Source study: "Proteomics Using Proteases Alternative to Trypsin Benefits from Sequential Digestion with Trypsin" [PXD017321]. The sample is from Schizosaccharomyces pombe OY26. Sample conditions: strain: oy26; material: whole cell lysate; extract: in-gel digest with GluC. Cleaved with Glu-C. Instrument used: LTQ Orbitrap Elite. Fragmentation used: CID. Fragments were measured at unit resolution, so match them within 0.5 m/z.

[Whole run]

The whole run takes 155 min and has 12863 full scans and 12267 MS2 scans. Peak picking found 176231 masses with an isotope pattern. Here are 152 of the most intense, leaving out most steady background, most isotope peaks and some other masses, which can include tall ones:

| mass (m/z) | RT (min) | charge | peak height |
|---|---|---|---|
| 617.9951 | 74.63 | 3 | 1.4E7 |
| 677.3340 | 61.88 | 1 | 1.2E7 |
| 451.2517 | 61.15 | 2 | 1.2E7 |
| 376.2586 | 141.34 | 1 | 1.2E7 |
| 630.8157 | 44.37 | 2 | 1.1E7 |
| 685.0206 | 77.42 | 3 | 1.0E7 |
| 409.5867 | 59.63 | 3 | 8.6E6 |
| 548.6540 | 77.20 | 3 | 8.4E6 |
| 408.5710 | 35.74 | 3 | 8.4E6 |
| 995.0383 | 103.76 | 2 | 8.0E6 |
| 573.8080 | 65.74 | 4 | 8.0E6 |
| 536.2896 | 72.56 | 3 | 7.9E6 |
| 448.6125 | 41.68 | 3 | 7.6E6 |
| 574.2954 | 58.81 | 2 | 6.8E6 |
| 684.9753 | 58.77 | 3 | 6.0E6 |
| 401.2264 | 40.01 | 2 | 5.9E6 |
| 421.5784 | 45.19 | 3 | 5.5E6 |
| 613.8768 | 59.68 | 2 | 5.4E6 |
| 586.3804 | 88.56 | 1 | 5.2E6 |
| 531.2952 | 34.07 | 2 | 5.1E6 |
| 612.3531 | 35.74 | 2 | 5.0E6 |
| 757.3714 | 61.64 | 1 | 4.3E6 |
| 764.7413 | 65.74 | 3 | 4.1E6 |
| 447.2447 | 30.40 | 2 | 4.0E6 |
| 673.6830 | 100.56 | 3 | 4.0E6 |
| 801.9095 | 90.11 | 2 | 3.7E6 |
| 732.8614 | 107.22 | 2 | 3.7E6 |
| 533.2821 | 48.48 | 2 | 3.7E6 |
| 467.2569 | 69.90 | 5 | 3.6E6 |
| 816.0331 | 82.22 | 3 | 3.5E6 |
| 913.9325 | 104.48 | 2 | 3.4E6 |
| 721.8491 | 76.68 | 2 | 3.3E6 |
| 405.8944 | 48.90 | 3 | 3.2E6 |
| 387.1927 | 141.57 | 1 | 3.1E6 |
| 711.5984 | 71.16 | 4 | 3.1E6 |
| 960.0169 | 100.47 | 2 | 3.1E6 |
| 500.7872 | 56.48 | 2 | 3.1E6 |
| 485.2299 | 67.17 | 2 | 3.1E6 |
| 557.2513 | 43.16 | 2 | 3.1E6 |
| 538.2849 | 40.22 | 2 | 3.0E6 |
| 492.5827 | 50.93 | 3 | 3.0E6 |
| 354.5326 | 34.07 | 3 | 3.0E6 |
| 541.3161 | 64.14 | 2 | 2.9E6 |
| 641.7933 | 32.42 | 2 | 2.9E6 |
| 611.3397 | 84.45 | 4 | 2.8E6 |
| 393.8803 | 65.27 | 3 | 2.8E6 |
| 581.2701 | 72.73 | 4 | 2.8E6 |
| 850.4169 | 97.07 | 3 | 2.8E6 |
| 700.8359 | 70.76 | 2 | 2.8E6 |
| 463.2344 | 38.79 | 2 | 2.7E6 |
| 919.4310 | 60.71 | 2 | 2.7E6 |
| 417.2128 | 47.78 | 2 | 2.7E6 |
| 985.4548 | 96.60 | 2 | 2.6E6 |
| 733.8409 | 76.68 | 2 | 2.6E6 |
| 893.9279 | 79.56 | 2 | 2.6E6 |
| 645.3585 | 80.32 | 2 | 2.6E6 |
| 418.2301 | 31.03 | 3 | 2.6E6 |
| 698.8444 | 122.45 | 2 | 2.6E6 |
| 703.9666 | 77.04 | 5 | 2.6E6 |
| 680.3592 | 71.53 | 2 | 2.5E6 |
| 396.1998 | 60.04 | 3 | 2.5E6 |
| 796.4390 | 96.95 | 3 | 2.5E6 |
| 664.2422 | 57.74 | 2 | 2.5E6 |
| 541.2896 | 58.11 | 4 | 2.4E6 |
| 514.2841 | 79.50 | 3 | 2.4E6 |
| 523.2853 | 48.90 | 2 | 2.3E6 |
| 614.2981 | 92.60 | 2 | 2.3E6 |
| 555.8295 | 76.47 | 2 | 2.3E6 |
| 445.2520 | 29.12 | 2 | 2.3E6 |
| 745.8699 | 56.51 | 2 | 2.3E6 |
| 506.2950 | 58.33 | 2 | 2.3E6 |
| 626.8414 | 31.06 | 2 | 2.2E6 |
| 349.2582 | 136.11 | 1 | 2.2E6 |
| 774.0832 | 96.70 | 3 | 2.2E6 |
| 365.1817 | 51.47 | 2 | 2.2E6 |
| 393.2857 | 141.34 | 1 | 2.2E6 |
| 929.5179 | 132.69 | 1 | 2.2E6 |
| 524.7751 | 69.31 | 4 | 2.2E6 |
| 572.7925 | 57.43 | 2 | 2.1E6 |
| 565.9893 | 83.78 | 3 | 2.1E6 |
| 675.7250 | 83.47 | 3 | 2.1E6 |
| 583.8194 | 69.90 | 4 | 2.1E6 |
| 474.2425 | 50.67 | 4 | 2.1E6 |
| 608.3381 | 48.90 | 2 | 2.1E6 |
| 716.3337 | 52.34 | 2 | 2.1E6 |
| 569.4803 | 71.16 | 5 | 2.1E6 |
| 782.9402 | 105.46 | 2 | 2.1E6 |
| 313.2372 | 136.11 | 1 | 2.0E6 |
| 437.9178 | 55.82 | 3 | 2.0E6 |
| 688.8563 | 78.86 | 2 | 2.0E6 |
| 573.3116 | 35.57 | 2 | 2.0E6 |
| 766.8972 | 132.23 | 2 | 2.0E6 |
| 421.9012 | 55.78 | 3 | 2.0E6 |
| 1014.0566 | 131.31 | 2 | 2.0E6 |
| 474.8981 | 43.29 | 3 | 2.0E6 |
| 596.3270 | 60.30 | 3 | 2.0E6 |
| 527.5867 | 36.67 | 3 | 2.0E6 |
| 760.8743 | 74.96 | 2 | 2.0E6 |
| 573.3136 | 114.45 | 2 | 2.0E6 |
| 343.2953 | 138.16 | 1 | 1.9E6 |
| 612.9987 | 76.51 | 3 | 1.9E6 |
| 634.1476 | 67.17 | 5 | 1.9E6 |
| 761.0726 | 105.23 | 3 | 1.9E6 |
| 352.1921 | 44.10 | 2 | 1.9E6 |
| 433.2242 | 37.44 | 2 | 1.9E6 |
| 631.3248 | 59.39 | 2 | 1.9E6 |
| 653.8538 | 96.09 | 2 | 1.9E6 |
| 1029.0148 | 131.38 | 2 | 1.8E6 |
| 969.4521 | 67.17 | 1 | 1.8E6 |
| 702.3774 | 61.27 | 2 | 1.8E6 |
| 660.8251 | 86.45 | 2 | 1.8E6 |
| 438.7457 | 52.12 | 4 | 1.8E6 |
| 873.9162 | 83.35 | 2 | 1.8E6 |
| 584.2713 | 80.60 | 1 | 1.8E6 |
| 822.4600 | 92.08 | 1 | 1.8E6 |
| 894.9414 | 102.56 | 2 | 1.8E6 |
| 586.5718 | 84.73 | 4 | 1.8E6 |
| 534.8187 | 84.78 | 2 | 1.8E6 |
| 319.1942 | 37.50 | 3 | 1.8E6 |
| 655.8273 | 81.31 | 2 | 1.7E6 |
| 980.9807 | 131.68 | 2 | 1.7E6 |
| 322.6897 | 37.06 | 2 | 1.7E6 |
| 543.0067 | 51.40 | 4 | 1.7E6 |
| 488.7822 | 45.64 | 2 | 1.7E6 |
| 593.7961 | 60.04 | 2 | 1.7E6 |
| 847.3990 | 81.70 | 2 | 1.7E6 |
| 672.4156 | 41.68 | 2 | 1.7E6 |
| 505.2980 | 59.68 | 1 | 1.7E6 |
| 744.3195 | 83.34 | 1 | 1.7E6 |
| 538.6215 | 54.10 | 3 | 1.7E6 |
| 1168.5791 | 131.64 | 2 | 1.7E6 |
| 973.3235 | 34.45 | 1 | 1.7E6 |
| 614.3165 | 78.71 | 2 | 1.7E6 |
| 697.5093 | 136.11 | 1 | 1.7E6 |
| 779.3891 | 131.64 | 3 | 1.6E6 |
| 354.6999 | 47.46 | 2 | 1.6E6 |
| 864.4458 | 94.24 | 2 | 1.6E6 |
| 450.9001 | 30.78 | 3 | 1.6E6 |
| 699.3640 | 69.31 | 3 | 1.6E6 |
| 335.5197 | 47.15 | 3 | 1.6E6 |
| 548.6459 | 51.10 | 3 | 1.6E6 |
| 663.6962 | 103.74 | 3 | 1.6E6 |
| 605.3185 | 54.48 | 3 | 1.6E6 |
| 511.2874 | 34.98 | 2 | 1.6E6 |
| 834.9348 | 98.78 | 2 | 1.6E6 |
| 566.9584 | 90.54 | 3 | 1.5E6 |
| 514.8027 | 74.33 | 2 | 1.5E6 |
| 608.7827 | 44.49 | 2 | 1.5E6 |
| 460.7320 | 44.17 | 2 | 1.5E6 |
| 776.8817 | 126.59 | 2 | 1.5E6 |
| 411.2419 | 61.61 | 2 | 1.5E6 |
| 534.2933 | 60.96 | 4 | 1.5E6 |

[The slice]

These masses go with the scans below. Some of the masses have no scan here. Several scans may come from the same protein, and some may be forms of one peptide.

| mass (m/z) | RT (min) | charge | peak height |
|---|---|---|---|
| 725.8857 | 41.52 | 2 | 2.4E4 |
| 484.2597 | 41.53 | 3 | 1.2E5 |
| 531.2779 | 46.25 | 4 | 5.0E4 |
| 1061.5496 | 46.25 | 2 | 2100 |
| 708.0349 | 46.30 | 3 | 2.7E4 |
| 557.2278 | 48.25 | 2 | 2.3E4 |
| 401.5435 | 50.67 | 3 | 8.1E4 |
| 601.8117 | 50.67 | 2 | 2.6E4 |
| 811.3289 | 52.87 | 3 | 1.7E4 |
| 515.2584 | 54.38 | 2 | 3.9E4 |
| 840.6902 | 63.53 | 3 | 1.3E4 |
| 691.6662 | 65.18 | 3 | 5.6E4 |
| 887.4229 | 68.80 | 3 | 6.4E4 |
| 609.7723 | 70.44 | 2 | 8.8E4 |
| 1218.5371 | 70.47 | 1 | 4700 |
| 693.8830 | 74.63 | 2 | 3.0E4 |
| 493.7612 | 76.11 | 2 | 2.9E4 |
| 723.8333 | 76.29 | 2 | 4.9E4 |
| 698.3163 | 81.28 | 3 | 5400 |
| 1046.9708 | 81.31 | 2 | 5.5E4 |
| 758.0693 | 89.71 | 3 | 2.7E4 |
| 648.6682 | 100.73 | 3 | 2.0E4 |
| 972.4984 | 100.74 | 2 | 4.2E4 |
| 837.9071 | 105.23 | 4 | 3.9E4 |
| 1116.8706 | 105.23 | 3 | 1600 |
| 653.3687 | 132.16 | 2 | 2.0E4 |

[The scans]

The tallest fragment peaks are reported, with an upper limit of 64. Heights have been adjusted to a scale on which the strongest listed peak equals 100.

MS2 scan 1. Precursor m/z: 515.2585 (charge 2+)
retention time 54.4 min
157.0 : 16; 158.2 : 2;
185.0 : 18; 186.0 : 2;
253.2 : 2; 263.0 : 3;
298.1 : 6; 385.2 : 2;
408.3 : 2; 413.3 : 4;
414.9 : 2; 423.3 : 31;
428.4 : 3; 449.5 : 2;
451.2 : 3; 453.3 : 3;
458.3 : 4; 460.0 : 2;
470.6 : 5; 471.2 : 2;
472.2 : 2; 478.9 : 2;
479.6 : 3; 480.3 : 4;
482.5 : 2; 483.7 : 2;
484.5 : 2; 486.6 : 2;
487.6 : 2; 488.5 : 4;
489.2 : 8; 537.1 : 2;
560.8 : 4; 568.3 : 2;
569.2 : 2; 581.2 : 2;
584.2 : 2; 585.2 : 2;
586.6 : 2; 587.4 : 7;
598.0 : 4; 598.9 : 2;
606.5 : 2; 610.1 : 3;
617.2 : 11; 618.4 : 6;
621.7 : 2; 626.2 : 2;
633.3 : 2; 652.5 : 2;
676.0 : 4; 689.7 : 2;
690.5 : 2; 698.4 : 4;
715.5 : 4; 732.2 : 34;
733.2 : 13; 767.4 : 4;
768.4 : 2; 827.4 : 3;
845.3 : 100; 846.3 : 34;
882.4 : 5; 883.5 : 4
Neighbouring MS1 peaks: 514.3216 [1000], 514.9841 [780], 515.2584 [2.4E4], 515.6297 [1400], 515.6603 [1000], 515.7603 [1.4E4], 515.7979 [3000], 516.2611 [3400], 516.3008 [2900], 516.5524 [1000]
Peak annotations:
y2 +DE	263.0
y4 +PE	489.2
y5 +K	617.2
y6 +D	732.2
y7 +L	845.3
y7^2	423.3
b2 +AI	185.0
b3 +L	298.1
b7	767.4
b8 +D	882.4
y7-18	827.4
a2	157.0
y5 M+1	618.4
y6 M+1	733.2
b7 M+1	768.4
y7 M+1	846.3
b8 M+1	883.5
Call: AILDKPEDE
P(correct): 99%
Protein: Extragenic suppressor of kinetochore protein 1 (ekc1, O74511)

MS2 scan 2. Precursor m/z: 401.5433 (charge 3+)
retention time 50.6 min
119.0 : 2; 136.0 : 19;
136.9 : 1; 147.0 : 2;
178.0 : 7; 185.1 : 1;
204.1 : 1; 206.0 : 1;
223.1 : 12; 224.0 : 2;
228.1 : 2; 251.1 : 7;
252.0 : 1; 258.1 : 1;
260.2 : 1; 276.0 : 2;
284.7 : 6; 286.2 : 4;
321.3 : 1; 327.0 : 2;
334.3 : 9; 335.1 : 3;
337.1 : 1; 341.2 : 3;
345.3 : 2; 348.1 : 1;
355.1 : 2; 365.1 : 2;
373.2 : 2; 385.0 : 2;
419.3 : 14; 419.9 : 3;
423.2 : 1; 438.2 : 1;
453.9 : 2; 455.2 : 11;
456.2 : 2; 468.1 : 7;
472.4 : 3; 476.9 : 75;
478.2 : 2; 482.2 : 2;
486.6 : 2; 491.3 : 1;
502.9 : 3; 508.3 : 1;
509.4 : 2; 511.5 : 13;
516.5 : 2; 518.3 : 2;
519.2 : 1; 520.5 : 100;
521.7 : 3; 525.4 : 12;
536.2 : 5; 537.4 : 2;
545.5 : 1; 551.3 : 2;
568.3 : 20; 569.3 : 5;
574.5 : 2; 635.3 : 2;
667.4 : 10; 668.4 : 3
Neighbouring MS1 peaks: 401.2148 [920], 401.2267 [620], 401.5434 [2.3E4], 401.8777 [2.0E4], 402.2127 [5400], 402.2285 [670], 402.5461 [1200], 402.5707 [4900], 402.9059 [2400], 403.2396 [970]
Peak annotations:
y3 +HGK	341.2
y4 +N	455.2
y5 +L	568.3
y5^2	284.7
y6 +V	667.4
y6^2	334.3
y8^2 +GL	419.3
y9^2 +D	476.9
y10^2 +S	520.5
b2 +YS	251.1
b5 +DGL	536.2
b6 +V	635.3
y10-18^2	511.5
b5-18	518.3
a2	223.1
y4 M+1	456.2
b5 M+1	537.4
y5 M+1	569.3
y6 M+1	668.4
Call: YSDGLVLNHGK
P(correct): 99%
Protein: Extragenic suppressor of kinetochore protein 1 (ekc1, O74511)

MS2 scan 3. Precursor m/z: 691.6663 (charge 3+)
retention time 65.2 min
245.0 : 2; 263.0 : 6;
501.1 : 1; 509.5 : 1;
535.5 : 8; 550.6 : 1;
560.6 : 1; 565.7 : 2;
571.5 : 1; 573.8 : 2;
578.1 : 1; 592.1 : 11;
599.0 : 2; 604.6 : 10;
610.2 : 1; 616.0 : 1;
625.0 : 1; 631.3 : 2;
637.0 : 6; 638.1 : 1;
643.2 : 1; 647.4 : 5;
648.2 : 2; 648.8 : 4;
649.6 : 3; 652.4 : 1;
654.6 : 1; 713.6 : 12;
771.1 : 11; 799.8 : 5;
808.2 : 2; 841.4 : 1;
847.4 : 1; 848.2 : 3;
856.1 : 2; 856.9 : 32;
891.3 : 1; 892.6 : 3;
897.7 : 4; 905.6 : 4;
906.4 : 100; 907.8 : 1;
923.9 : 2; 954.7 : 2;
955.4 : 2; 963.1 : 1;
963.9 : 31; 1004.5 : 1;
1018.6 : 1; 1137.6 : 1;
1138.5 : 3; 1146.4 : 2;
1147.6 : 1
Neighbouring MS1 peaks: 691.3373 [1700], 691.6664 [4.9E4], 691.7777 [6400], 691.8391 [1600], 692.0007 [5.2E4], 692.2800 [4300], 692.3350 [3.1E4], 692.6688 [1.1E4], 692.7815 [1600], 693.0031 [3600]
Peak annotations:
y2 +DE	263.0
b10^2	535.5
b11^2 +L	592.1
b12^2 +N	648.8
b13^2 +E	713.6
b14^2 +D	771.1
b16^2 +GN	856.9
b17^2 +V	906.4
b17^3	604.6
b18^2 +D	963.9
y2-18	245.0
y6-17	631.3
Call: DLSRSPSRAVLNEDGNVDE
P(correct): 99%
Protein: Uncharacterized serine-rich protein C18E5.07 (SPBC18E5.07, O94497)

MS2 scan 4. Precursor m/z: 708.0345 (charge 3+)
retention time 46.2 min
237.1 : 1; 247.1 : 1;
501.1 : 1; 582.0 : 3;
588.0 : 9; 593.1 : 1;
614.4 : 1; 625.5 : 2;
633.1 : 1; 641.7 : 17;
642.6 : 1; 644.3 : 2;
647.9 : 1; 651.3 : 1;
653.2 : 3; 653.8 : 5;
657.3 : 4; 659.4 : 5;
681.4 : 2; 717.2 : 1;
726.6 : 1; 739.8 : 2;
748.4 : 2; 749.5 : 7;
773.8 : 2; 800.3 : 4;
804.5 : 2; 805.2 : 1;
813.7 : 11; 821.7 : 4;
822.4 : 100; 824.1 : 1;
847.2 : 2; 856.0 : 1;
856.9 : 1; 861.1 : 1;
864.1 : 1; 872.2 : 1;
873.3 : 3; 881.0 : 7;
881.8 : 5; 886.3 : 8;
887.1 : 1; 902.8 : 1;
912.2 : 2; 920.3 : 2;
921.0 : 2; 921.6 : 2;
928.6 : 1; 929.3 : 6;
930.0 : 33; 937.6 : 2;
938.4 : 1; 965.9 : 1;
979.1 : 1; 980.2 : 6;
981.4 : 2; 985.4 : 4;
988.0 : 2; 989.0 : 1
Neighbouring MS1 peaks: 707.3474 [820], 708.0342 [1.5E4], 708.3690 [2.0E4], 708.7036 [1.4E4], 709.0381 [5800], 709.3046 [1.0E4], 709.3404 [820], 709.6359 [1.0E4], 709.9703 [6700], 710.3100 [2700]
Peak annotations:
y15^2	822.4
y16^2 +K	886.3
y18^2 +TS	980.2
b16^2	881.0
b16^3	588.0
b17^2 +L	937.6
Call: YTSKPLAANRQRSTADLTE
P(correct): 99%
Protein: Uncharacterized serine-rich protein C18E5.07 (SPBC18E5.07, O94497)

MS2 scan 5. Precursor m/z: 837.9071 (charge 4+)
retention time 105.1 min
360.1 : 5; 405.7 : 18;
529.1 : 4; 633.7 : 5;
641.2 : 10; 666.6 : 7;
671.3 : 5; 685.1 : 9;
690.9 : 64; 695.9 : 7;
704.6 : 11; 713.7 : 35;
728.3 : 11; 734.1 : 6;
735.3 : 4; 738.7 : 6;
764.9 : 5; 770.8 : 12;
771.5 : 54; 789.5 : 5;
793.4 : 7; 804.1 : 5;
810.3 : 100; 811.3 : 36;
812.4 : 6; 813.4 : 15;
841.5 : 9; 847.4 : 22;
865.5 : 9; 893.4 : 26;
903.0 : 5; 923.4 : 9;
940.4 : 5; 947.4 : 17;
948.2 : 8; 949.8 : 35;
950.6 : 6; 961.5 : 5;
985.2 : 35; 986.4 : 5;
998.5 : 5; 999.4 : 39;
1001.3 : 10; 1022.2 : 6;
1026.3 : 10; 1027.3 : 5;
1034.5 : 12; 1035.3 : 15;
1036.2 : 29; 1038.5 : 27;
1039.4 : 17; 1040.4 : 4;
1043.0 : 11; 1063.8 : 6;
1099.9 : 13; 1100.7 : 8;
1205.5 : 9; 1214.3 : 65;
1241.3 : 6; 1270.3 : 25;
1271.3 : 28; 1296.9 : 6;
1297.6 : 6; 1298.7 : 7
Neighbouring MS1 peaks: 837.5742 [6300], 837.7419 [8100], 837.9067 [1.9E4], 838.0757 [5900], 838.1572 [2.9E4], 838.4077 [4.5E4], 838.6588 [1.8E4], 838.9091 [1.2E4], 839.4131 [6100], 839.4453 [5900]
Peak annotations:
y7	810.3
y7^2	405.7
y8 +I	923.4
y9 +D	1038.5
b9	1026.3
b14^2	713.7
b17^2 +PFD	893.4
b18^2 +I	949.8
b19^2 +V	999.4
b21^2 +SN	1099.9
b22^3 +L	771.5
b24^2 +DI	1270.3
b24^3	847.4
y7-17	793.4
y7 M+1	811.3
b9 M+1	1027.3
y9 M+1	1039.4
Call: KGFYTKDGEGTAGLPFDIVSNLDIPNENAHE
P(correct): 90%
Protein: Uncharacterized serine-rich protein C18E5.07 (SPBC18E5.07, O94497)

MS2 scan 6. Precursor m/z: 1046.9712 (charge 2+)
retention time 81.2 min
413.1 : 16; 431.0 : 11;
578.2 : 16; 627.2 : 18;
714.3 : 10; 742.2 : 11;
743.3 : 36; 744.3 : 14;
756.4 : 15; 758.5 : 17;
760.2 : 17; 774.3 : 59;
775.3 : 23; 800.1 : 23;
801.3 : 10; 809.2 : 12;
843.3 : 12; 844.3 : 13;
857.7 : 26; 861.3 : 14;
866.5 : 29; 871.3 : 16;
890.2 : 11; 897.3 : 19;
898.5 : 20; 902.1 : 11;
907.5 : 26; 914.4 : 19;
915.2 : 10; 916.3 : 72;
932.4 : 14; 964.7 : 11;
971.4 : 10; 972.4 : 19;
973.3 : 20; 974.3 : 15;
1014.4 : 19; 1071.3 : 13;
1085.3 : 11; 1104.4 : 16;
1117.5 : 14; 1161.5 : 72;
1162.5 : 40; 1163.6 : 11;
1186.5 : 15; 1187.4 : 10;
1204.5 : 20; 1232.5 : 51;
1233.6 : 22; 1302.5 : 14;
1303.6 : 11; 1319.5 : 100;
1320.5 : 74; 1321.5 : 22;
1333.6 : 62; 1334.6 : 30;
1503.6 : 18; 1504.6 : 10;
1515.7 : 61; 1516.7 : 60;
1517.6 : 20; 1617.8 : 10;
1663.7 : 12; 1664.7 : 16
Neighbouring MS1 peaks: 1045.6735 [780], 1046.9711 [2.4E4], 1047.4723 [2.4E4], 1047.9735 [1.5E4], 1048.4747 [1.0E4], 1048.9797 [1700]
Peak annotations:
y5	578.2
y7 +PV	774.3
y10 +KSD	1104.4
y11 +G	1161.5
y12 +A	1232.5
y13 +T	1333.6
y15 +GL	1503.6
y16 +C[Carbamidomethyl]	1663.7
b7	760.2
b8 +T	861.3
b9 +A	932.4
b11 +GK	1117.5
b12 +S	1204.5
b13 +D	1319.5
b15 +PV	1515.7
b15^2	758.5
b17^2 +TD	866.5
y8-18	871.3
b4-17	413.1
b7-18	742.2
b7-17	743.3
b8-18	843.3
b8-17	844.3
b9-18	914.4
b10-18	971.4
b10-17	972.4
b12-18	1186.5
b13-17	1302.5
b7-17 M+1	744.3
y7 M+1	775.3
b9-18 M+1	915.2
y11 M+1	1162.5
b12-18 M+1	1187.4
y12 M+1	1233.6
b13-17 M+1	1303.6
b13 M+1	1320.5
y13 M+1	1334.6
y15 M+1	1504.6
b15 M+1	1516.7
Call: SDNIC[Carbamidomethyl]GLTAGKSDPVTDVDE
P(correct): 99%
Protein: Uncharacterized serine-rich protein C18E5.07 (SPBC18E5.07, O94497)

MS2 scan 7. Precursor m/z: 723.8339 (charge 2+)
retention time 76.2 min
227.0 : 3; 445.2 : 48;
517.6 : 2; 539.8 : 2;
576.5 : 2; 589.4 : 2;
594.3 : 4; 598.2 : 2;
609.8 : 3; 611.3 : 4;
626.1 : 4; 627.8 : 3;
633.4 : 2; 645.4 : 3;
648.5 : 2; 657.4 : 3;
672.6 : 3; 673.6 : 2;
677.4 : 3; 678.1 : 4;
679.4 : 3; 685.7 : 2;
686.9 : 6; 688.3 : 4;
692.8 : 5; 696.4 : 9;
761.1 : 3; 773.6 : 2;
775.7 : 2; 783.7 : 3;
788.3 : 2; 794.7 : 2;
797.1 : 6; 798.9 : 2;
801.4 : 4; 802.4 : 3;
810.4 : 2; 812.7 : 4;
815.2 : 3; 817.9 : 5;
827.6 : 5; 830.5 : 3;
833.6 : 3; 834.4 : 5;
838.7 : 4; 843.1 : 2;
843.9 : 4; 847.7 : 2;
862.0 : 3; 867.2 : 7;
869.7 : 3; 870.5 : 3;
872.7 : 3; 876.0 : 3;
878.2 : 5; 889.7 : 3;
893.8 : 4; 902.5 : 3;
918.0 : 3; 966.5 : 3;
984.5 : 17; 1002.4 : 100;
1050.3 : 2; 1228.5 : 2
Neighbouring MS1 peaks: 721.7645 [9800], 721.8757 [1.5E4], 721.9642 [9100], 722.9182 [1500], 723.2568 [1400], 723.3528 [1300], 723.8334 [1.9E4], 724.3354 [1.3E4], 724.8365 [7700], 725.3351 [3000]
Peak annotations:
y4	445.2
y6 +SI	645.4
y8 +EQ	902.5
b9	1002.4
b11 +PE	1228.5
b6-17	657.4
b9-18	984.5
Call: SQTIDEQSIPEAE
P(correct): 95%
Protein: Uncharacterized serine-rich protein C18E5.07 (SPBC18E5.07, O94497)

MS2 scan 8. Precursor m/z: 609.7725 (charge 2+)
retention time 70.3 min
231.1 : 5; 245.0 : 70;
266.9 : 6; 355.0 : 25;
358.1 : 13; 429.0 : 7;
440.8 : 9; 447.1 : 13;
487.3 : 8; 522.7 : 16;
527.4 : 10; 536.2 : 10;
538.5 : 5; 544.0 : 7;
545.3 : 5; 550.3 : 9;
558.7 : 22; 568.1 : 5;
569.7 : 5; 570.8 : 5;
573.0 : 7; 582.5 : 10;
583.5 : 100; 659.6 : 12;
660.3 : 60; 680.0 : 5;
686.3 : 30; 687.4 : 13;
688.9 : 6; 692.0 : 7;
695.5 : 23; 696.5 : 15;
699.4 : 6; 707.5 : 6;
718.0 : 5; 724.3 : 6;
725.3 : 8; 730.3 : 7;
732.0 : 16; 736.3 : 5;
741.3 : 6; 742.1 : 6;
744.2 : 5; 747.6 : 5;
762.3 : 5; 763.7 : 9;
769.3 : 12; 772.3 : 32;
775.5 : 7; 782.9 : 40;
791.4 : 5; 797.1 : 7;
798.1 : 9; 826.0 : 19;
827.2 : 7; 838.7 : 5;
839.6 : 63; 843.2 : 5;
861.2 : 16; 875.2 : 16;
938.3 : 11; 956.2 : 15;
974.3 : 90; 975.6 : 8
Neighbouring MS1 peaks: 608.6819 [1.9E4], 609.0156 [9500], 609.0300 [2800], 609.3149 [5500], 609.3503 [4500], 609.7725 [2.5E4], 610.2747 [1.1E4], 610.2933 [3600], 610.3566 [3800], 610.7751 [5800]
Peak annotations:
y2 +PE	245.0
y3 +L	358.1
y7	772.3
b2 +TE	231.1
b4 +ES	447.1
b5 +P	544.0
b8 +STE	861.2
b9 +L	974.3
b4-18	429.0
b8-18	843.2
Call: TEESPSTELPE
P(correct): 99%
Protein: Uncharacterized serine-rich protein C18E5.07 (SPBC18E5.07, O94497)

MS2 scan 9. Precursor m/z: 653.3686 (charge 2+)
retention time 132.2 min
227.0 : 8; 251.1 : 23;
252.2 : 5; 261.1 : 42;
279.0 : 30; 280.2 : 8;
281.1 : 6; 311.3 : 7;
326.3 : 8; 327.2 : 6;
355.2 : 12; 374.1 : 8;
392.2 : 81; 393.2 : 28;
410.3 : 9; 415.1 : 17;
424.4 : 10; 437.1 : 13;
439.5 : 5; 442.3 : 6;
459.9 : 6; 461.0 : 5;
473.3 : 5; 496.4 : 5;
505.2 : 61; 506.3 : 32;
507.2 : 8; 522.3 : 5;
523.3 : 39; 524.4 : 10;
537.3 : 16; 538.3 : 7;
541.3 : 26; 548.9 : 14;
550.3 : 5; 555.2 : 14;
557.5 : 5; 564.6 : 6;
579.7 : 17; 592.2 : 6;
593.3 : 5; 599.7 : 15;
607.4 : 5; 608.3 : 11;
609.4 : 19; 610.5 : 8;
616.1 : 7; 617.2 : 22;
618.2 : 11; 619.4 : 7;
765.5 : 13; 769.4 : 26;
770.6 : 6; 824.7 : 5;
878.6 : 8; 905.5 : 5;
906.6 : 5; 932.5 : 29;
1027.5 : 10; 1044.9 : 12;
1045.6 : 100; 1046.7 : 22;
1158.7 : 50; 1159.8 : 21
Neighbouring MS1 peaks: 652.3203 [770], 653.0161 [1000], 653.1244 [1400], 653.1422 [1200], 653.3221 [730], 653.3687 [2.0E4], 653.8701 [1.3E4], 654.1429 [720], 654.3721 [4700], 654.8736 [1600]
Peak annotations:
y2 +LE	261.1
y3 +I	374.1
y4 +Y	537.3
y6 +ID	765.5
b5	541.3
b7 +ID	769.4
b8 +Y	932.5
b9 +I	1045.6
b10 +L	1158.7
b4-18	410.3
b5-18	523.3
b9-18	1027.5
b5-18 M+1	524.4
y4 M+1	538.3
b9 M+1	1046.7
b10 M+1	1159.8
Call: VLSQLIDYILE
P(correct): 99%
Protein: Extragenic suppressor of kinetochore protein 1 (ekc1, O74511)

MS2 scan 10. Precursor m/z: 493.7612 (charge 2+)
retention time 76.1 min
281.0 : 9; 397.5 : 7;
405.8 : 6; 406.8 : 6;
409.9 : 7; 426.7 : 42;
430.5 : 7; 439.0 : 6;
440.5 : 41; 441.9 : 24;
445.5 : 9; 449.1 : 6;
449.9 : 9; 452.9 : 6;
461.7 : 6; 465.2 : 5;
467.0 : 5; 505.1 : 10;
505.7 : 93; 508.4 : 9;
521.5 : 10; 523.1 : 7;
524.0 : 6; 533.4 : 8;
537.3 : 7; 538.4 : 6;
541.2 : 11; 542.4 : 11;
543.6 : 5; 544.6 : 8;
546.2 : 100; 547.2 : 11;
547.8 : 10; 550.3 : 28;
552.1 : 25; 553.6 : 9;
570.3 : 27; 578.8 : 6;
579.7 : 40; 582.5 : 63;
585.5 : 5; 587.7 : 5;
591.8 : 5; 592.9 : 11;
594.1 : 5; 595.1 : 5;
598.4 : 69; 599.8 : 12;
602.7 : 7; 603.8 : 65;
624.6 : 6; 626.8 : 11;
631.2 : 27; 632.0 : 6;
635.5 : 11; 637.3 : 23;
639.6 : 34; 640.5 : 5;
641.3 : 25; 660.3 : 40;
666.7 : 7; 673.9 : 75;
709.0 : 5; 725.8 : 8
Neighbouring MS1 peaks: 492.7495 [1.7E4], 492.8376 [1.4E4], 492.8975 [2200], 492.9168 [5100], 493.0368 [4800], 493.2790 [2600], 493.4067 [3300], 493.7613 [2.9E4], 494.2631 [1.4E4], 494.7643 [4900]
Peak annotations: -
Call: no peptide assigned

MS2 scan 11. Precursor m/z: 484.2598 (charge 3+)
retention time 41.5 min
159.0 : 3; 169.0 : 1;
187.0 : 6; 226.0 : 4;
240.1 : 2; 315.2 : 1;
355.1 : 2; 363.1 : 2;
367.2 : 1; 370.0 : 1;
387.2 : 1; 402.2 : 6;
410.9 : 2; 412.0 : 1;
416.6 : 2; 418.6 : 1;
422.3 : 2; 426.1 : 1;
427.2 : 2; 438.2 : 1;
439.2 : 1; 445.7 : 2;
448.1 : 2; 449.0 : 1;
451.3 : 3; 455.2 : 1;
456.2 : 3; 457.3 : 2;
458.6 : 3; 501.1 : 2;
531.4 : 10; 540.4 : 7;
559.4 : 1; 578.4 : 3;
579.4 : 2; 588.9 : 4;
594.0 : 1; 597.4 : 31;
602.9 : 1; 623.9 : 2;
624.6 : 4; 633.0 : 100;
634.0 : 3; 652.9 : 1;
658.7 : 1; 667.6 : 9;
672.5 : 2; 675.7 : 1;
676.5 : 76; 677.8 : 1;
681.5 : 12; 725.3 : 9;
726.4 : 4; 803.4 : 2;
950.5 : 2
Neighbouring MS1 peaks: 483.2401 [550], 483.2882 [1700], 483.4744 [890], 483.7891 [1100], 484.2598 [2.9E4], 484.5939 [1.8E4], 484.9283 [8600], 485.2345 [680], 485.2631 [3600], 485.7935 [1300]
Peak annotations:
y6	725.3
y8 +PQ	950.5
y9^2 +E	540.4
y10^2 +N	597.4
y11^2 +A	633.0
y12^2 +S	676.5
y12^3	451.3
b2 +VS	187.0
y9-18^2	531.4
b3-18	240.1
a2	159.0
y12-18^2 or y12-17^2	667.6
Call: VSANEPQPRPVKE
P(correct): 99%
Protein: Uncharacterized serine-rich protein C18E5.07 (SPBC18E5.07, O94497)

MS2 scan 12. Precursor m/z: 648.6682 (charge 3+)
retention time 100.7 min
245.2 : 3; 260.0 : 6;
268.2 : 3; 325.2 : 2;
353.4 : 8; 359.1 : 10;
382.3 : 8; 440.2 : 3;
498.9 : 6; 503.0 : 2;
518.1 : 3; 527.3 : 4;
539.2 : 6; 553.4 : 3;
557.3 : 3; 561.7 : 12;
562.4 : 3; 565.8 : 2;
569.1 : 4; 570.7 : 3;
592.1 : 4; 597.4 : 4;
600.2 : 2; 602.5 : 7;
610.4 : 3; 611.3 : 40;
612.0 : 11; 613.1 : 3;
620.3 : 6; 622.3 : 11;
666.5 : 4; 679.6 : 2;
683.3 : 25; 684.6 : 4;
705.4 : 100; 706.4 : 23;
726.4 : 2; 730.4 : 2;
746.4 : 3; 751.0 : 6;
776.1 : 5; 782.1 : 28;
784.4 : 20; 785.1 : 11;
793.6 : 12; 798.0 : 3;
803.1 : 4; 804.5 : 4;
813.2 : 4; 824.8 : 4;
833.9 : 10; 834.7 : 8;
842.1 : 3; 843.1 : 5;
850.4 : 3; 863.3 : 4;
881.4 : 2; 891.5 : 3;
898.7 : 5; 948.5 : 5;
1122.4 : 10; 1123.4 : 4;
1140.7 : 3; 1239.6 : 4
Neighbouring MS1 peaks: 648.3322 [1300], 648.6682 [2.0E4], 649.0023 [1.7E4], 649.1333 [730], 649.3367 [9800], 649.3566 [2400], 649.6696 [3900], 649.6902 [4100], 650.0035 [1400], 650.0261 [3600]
Peak annotations:
y2 +PE	245.2
y6	705.4
y6^2	353.4
y7 +V	804.5
y8 +S	891.5
y9 +G	948.5
y15^2	793.6
y16^2 +V	843.1
b2 +VC[Carbamidomethyl]	260.0
b3 +V	359.1
b6 +PLN	683.3
b9^2 +PDT	498.9
b10^2 +G	527.3
b11^2 +S	570.7
b12 +V	1239.6
b12^2	620.3
b15^2 +PLI	782.1
b16^2 +H	850.4
y12-18^2	622.3
y15-18^2	784.4
y15-17^2	785.1
y16-18^2	833.9
b11-18	1122.4
b11-18^2	561.7
b12-18^2	611.3
y6 M+1	706.4
Call: VC[Carbamidomethyl]VPLNPDTGSVPLIHPE
P(correct): 99%
Protein: Uncharacterized serine-rich protein C18E5.07 (SPBC18E5.07, O94497)

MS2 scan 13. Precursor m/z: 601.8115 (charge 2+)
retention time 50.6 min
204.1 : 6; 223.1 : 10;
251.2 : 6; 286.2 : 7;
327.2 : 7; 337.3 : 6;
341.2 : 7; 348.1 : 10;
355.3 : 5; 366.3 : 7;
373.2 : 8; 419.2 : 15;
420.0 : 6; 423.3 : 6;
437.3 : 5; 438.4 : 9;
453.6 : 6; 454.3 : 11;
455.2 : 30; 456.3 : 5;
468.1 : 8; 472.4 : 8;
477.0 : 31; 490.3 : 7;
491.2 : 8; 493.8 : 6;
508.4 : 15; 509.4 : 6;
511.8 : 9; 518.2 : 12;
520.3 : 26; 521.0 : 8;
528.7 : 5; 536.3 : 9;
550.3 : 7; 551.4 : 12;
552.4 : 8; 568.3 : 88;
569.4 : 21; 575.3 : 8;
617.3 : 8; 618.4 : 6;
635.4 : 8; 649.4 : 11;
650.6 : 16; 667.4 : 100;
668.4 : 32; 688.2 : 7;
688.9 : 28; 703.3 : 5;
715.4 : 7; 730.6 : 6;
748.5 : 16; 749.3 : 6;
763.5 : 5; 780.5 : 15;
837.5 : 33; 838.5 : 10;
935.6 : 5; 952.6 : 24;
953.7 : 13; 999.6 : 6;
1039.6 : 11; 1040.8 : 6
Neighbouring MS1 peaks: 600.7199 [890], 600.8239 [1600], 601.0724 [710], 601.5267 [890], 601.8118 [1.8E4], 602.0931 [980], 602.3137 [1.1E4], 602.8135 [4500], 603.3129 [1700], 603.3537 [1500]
Same neutral mass as scan 2, in a different charge state and at about the same time. Shared peaks include that scan's b5, b6, y3, y4, y5, y6, y8^2 and y9^2.
Peak annotations:
y2 +GK	204.1
y3 +H	341.2
y4 +N	455.2
y5 +L	568.3
y6 +V	667.4
y7 +L	780.5
y8 +G	837.5
y8^2	419.2
y9 +D	952.6
y9^2	477.0
y10 +S	1039.6
b2 +YS	251.2
b3 +D	366.3
b4 +G	423.3
b5 +L	536.3
b6 +V	635.4
b7 +L	748.5
b9 +NH	999.6
y4-18	437.3
y6-18	649.4
y7-17	763.5
b3-18	348.1
b5-18	518.2
b6-18	617.3
a2	223.1
y4 M+1	456.3
y5 M+1	569.4
y6 M+1	668.4
b7 M+1	749.3
y8 M+1	838.5
y9 M+1	953.7
Call: YSDGLVLNHGK
P(correct): 99%
Protein: Extragenic suppressor of kinetochore protein 1 (ekc1, O74511)

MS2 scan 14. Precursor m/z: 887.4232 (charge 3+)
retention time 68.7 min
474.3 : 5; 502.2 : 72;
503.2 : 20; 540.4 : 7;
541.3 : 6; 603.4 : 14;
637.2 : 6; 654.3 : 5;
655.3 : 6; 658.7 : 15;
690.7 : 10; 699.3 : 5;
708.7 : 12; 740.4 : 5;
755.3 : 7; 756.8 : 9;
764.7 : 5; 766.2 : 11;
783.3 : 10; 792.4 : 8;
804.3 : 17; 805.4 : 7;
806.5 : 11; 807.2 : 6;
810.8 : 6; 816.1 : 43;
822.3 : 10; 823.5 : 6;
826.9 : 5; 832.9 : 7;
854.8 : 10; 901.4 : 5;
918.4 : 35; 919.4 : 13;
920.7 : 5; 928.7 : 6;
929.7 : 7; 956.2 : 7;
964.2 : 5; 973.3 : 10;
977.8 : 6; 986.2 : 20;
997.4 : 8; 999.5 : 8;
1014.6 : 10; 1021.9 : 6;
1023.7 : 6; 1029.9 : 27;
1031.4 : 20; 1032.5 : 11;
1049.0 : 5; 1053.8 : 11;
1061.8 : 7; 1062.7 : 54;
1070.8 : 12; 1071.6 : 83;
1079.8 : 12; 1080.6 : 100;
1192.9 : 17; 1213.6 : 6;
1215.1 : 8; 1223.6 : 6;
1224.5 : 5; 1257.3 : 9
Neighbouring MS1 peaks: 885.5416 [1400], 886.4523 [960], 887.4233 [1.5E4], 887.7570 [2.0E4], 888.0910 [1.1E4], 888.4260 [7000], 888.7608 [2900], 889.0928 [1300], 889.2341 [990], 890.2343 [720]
Peak annotations:
y4	502.2
y5 +T	603.4
y7 +NS	804.3
y8 +N	918.4
y9 +I	1031.4
y23^2	1223.6
b6	655.3
b10	997.4
b12 +TD	1213.6
b14^2 +TT	708.7
b15^2 +D	766.2
b19^2	986.2
b20^2 +S	1029.9
b21^2 +T	1079.8
b23^2 +PK	1192.9
b24^2 +E	1257.3
y8-17	901.4
b6-18	637.2
b14-18^2	699.3
b15-18^2	756.8
b16-18^2	806.5
y4 M+1	503.2
y7 M+1	805.4
y8 M+1	919.4
y9 M+1	1032.5
Call: DVPKSQVGGETDTTDVINNSTPKEE
P(correct): 99%
Protein: Uncharacterized serine-rich protein C18E5.07 (SPBC18E5.07, O94497)

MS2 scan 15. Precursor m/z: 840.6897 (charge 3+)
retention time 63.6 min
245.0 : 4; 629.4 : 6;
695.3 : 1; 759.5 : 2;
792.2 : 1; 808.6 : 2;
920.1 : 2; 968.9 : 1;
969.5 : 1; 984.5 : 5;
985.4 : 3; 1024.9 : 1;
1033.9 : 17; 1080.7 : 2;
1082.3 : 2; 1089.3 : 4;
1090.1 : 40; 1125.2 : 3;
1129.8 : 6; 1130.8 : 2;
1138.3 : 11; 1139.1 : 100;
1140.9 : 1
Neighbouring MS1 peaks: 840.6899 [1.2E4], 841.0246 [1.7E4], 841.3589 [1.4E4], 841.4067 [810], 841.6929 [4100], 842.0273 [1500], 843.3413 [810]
Peak annotations:
y2 +PE	245.0
b7	759.5
b19^2	1033.9
b19-98^2	984.5
b21-18^2	1129.8
b22-98^2	1138.3
Call: TAKALHHGDDDAASDT[Phospho]SYEPLPE
P(correct): 30%
Other possibilities: TAKALHHGDDDAASDTS[Phospho]YEPLPE (25%); TAKALHHGDDDAAS[Phospho]DTSYEPLPE (25%)
Localization is not certain.
Protein: Extragenic suppressor of kinetochore protein 1 (ekc1, O74511)

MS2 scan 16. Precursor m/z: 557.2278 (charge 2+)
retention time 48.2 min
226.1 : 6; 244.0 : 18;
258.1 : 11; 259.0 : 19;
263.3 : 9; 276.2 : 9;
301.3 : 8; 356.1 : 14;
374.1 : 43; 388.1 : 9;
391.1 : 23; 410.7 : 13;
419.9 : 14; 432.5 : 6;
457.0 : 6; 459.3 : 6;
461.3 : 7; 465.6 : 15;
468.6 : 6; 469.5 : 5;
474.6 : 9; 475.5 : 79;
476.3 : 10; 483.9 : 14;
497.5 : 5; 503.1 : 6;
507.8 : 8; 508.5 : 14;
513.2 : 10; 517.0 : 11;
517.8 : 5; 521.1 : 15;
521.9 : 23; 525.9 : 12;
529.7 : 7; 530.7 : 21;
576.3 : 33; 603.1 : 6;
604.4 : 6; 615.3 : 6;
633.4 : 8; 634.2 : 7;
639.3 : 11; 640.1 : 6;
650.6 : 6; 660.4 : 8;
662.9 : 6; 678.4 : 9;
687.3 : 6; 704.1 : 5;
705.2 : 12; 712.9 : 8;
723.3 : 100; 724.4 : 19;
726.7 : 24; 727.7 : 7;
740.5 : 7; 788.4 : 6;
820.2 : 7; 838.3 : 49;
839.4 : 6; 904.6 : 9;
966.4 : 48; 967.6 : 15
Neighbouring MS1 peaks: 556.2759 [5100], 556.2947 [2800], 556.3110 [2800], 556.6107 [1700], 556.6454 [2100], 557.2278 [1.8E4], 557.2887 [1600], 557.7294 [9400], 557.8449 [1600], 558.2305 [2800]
Peak annotations:
y2 +QE	276.2
y3 +D	391.1
y5 +TF	639.3
b3 +HYS	388.1
b5 +ST	576.3
b6 +F	723.3
b7 +D	838.3
b7^2	419.9
b8 +Q	966.4
b8^2	483.9
y2-18	258.1
y5 M+1	640.1
b6 M+1	724.4
b7 M+1	839.4
b8 M+1	967.6
Call: HYSSTFDQE
P(correct): 99%
Protein: Extragenic suppressor of kinetochore protein 1 (ekc1, O74511)

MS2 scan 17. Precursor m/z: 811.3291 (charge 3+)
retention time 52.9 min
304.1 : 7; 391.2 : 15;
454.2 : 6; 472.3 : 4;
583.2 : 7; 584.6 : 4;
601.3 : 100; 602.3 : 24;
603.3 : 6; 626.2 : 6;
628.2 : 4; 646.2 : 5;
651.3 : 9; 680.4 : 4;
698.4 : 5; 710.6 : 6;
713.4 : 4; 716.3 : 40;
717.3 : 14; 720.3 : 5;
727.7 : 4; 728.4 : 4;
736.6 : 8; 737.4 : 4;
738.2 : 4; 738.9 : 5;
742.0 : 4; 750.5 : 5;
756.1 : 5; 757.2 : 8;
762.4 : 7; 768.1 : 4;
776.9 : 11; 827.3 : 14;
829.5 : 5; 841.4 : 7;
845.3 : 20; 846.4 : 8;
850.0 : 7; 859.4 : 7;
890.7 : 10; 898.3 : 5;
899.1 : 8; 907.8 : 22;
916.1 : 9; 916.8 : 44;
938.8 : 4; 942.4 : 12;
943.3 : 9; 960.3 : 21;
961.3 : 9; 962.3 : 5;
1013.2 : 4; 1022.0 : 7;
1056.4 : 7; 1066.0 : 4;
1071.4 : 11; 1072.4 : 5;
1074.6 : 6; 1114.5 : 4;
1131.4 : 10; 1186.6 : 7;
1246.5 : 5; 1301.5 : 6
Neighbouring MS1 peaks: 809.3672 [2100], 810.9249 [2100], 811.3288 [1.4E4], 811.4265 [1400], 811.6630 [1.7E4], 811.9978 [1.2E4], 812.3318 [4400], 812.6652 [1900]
Peak annotations:
y2 +RE	304.1
y3 +S	391.2
y5 +PL	601.3
y6 +D	716.3
y7 +E	845.3
y8 +D	960.3
y9 +N	1074.6
y10 +G	1131.4
y11 +D	1246.5
b6	626.2
b7 +S	713.4
b8 +N	827.3
b9 +D	942.4
b10 +E	1071.4
b12 +DD	1301.5
b12^2	651.3
b17^2	916.8
y6-18	698.4
b14^2 or y13-18^2	736.6
y5 M+1	602.3
y6 M+1	717.3
y7 M+1	846.4
y8 M+1	961.3
b10 M+1	1072.4
Call: LSHNSSSNDEDDGNDEDPLSRE
P(correct): 99%
Protein: Extragenic suppressor of kinetochore protein 1 (ekc1, O74511)

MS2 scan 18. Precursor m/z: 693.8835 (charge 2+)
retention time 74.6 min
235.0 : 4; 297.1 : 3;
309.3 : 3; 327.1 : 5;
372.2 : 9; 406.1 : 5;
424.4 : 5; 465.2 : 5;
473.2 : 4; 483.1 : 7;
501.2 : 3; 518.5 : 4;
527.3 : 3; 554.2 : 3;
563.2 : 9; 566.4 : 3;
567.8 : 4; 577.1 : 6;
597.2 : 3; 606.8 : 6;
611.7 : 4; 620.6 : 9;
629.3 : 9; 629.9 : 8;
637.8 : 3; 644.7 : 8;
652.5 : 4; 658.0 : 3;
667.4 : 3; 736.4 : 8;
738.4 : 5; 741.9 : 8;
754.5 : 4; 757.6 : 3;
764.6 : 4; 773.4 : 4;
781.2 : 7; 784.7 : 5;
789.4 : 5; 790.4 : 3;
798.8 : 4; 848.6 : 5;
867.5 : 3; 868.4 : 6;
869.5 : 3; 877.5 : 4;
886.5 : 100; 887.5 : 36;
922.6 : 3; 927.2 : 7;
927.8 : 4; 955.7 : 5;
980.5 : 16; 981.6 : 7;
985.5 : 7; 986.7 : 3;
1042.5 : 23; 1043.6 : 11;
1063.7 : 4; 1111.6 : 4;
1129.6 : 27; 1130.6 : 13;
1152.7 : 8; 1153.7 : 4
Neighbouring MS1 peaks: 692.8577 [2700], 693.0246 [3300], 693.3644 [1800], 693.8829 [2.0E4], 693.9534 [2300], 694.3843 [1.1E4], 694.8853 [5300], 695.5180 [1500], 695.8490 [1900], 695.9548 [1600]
Peak annotations:
y2 +SE	235.0
y7	789.4
y8 +P	886.5
y9 +V	985.5
y10 +G	1042.5
y11 +S	1129.6
y12^2 +K	629.3
b5	501.2
b7 +PR	754.5
b8 +L	867.5
b9 +L	980.5
b11 +TA	1152.7
y8-18	868.4
y11-18	1111.6
b3-18	327.1
b5-18	483.1
b7-18	736.4
b10-18	1063.7
a5	473.2
b12^2 or y12-18^2	620.6
y8 M+1	887.5
b9 M+1	981.6
y9 M+1	986.7
y10 M+1	1043.6
y11 M+1	1130.6
b11 M+1	1153.7
Call: [Acetyl]-SKSGVPRLLTASE
P(correct): 99%
Protein: Cyclin-dependent kinases regulatory subunit (suc1, P08463)

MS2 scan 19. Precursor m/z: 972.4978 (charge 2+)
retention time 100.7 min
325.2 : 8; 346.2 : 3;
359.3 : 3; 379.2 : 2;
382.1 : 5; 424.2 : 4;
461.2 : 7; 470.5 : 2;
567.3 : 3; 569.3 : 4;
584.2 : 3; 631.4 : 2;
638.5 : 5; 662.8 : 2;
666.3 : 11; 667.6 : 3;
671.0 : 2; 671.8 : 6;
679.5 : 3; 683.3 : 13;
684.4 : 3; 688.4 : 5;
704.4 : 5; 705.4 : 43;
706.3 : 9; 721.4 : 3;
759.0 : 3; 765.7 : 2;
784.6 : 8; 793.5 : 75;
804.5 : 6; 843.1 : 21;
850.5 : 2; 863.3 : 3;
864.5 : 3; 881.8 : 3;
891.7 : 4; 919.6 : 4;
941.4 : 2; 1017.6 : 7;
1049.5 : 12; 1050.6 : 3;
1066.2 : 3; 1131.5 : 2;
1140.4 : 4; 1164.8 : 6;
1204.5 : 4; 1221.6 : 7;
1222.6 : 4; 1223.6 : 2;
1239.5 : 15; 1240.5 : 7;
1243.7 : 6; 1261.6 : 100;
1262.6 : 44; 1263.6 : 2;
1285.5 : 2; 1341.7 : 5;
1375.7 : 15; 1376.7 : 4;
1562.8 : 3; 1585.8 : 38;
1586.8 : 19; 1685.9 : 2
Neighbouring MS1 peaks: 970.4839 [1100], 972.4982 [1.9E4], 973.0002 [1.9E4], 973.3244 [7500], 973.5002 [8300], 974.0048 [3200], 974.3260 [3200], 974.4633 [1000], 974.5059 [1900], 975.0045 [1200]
Same neutral mass as scan 12, in a different charge state and at about the same time. The peaks in common include that scan's b3, b6, b12, y6, y7, y15^2 and y16^2.
Peak annotations:
y3 +HPE	382.1
y6 +PLI	705.4
y7 +V	804.5
y10 +TGS	1049.5
y12 +PD	1261.6
y12^2	631.4
y13 +N	1375.7
y15 +PL	1585.8
y15^2	793.5
y16^2 +V	843.1
b3 +VC[Carbamidomethyl]V	359.3
b5 +PL	569.3
b6 +N	683.3
b11	1140.4
b12 +V	1239.5
b15 +PLI	1562.8
y12-18	1243.7
b6-17	666.3
b12-18	1221.6
b6 M+1	684.4
y6 M+1	706.3
y10 M+1	1050.6
b12 M+1	1240.5
y12 M+1	1262.6
y13 M+1	1376.7
y15 M+1	1586.8
Call: VC[Carbamidomethyl]VPLNPDTGSVPLIHPE
P(correct): 99%
Protein: Uncharacterized serine-rich protein C18E5.07 (SPBC18E5.07, O94497)

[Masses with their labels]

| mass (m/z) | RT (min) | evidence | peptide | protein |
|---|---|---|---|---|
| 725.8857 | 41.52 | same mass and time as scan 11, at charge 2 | VSANEPQPRPVKE | SPBC18E5.07 |
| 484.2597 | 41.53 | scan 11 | VSANEPQPRPVKE | SPBC18E5.07 |
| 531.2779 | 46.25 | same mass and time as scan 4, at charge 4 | YTSKPLAANRQRSTADLTE | SPBC18E5.07 |
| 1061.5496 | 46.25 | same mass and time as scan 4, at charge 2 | YTSKPLAANRQRSTADLTE | SPBC18E5.07 |
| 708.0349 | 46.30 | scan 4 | YTSKPLAANRQRSTADLTE | SPBC18E5.07 |
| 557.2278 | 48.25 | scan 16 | HYSSTFDQE | ekc1 |
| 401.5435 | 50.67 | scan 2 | YSDGLVLNHGK | ekc1 |
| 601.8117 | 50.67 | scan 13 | YSDGLVLNHGK | ekc1 |
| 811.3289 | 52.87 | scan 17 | LSHNSSSNDEDDGNDEDPLSRE | ekc1 |
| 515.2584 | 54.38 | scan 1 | AILDKPEDE | ekc1 |
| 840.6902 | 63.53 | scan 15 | TAKALHHGDDDAASDT[Phospho]SYEPLPE (site uncertain) | ekc1 |
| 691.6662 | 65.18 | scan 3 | DLSRSPSRAVLNEDGNVDE | SPBC18E5.07 |
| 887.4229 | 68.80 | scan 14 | DVPKSQVGGETDTTDVINNSTPKEE | SPBC18E5.07 |
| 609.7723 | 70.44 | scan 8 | TEESPSTELPE | SPBC18E5.07 |
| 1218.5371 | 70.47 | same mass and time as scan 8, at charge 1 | TEESPSTELPE | SPBC18E5.07 |
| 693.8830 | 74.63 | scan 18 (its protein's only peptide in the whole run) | [Acetyl]-SKSGVPRLLTASE | suc1 (rests on one peptide) |
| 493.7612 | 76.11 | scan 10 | unknown | - |
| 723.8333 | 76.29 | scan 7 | SQTIDEQSIPEAE | SPBC18E5.07 |
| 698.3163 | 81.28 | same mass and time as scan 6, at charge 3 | SDNIC[Carbamidomethyl]GLTAGKSDPVTDVDE | SPBC18E5.07 |
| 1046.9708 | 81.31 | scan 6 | SDNIC[Carbamidomethyl]GLTAGKSDPVTDVDE | SPBC18E5.07 |
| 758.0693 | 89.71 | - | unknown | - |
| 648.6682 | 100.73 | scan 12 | VC[Carbamidomethyl]VPLNPDTGSVPLIHPE | SPBC18E5.07 |
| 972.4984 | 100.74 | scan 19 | VC[Carbamidomethyl]VPLNPDTGSVPLIHPE | SPBC18E5.07 |
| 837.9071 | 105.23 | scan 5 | KGFYTKDGEGTAGLPFDIVSNLDIPNENAHE | SPBC18E5.07 |
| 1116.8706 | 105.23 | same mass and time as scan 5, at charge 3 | KGFYTKDGEGTAGLPFDIVSNLDIPNENAHE | SPBC18E5.07 |
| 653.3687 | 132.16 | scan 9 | VLSQLIDYILE | ekc1 |

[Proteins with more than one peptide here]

- Scans 1, 2, 9, 13, 15, 16 and 17: 6 peptides of Extragenic suppressor of kinetochore protein 1 (ekc1, O74511). These scans cover residues 19-27, 59-69, 478-500, 618-626, 707-728 and 828-838 of its 838 residues.
- Scans 3, 4, 5, 6, 7, 8, 11, 12, 14 and 19: 9 peptides of Uncharacterized serine-rich protein C18E5.07 (SPBC18E5.07, O94497). These scans cover residues 168-185, 215-233, 263-345 and 390-438 of its 615 residues.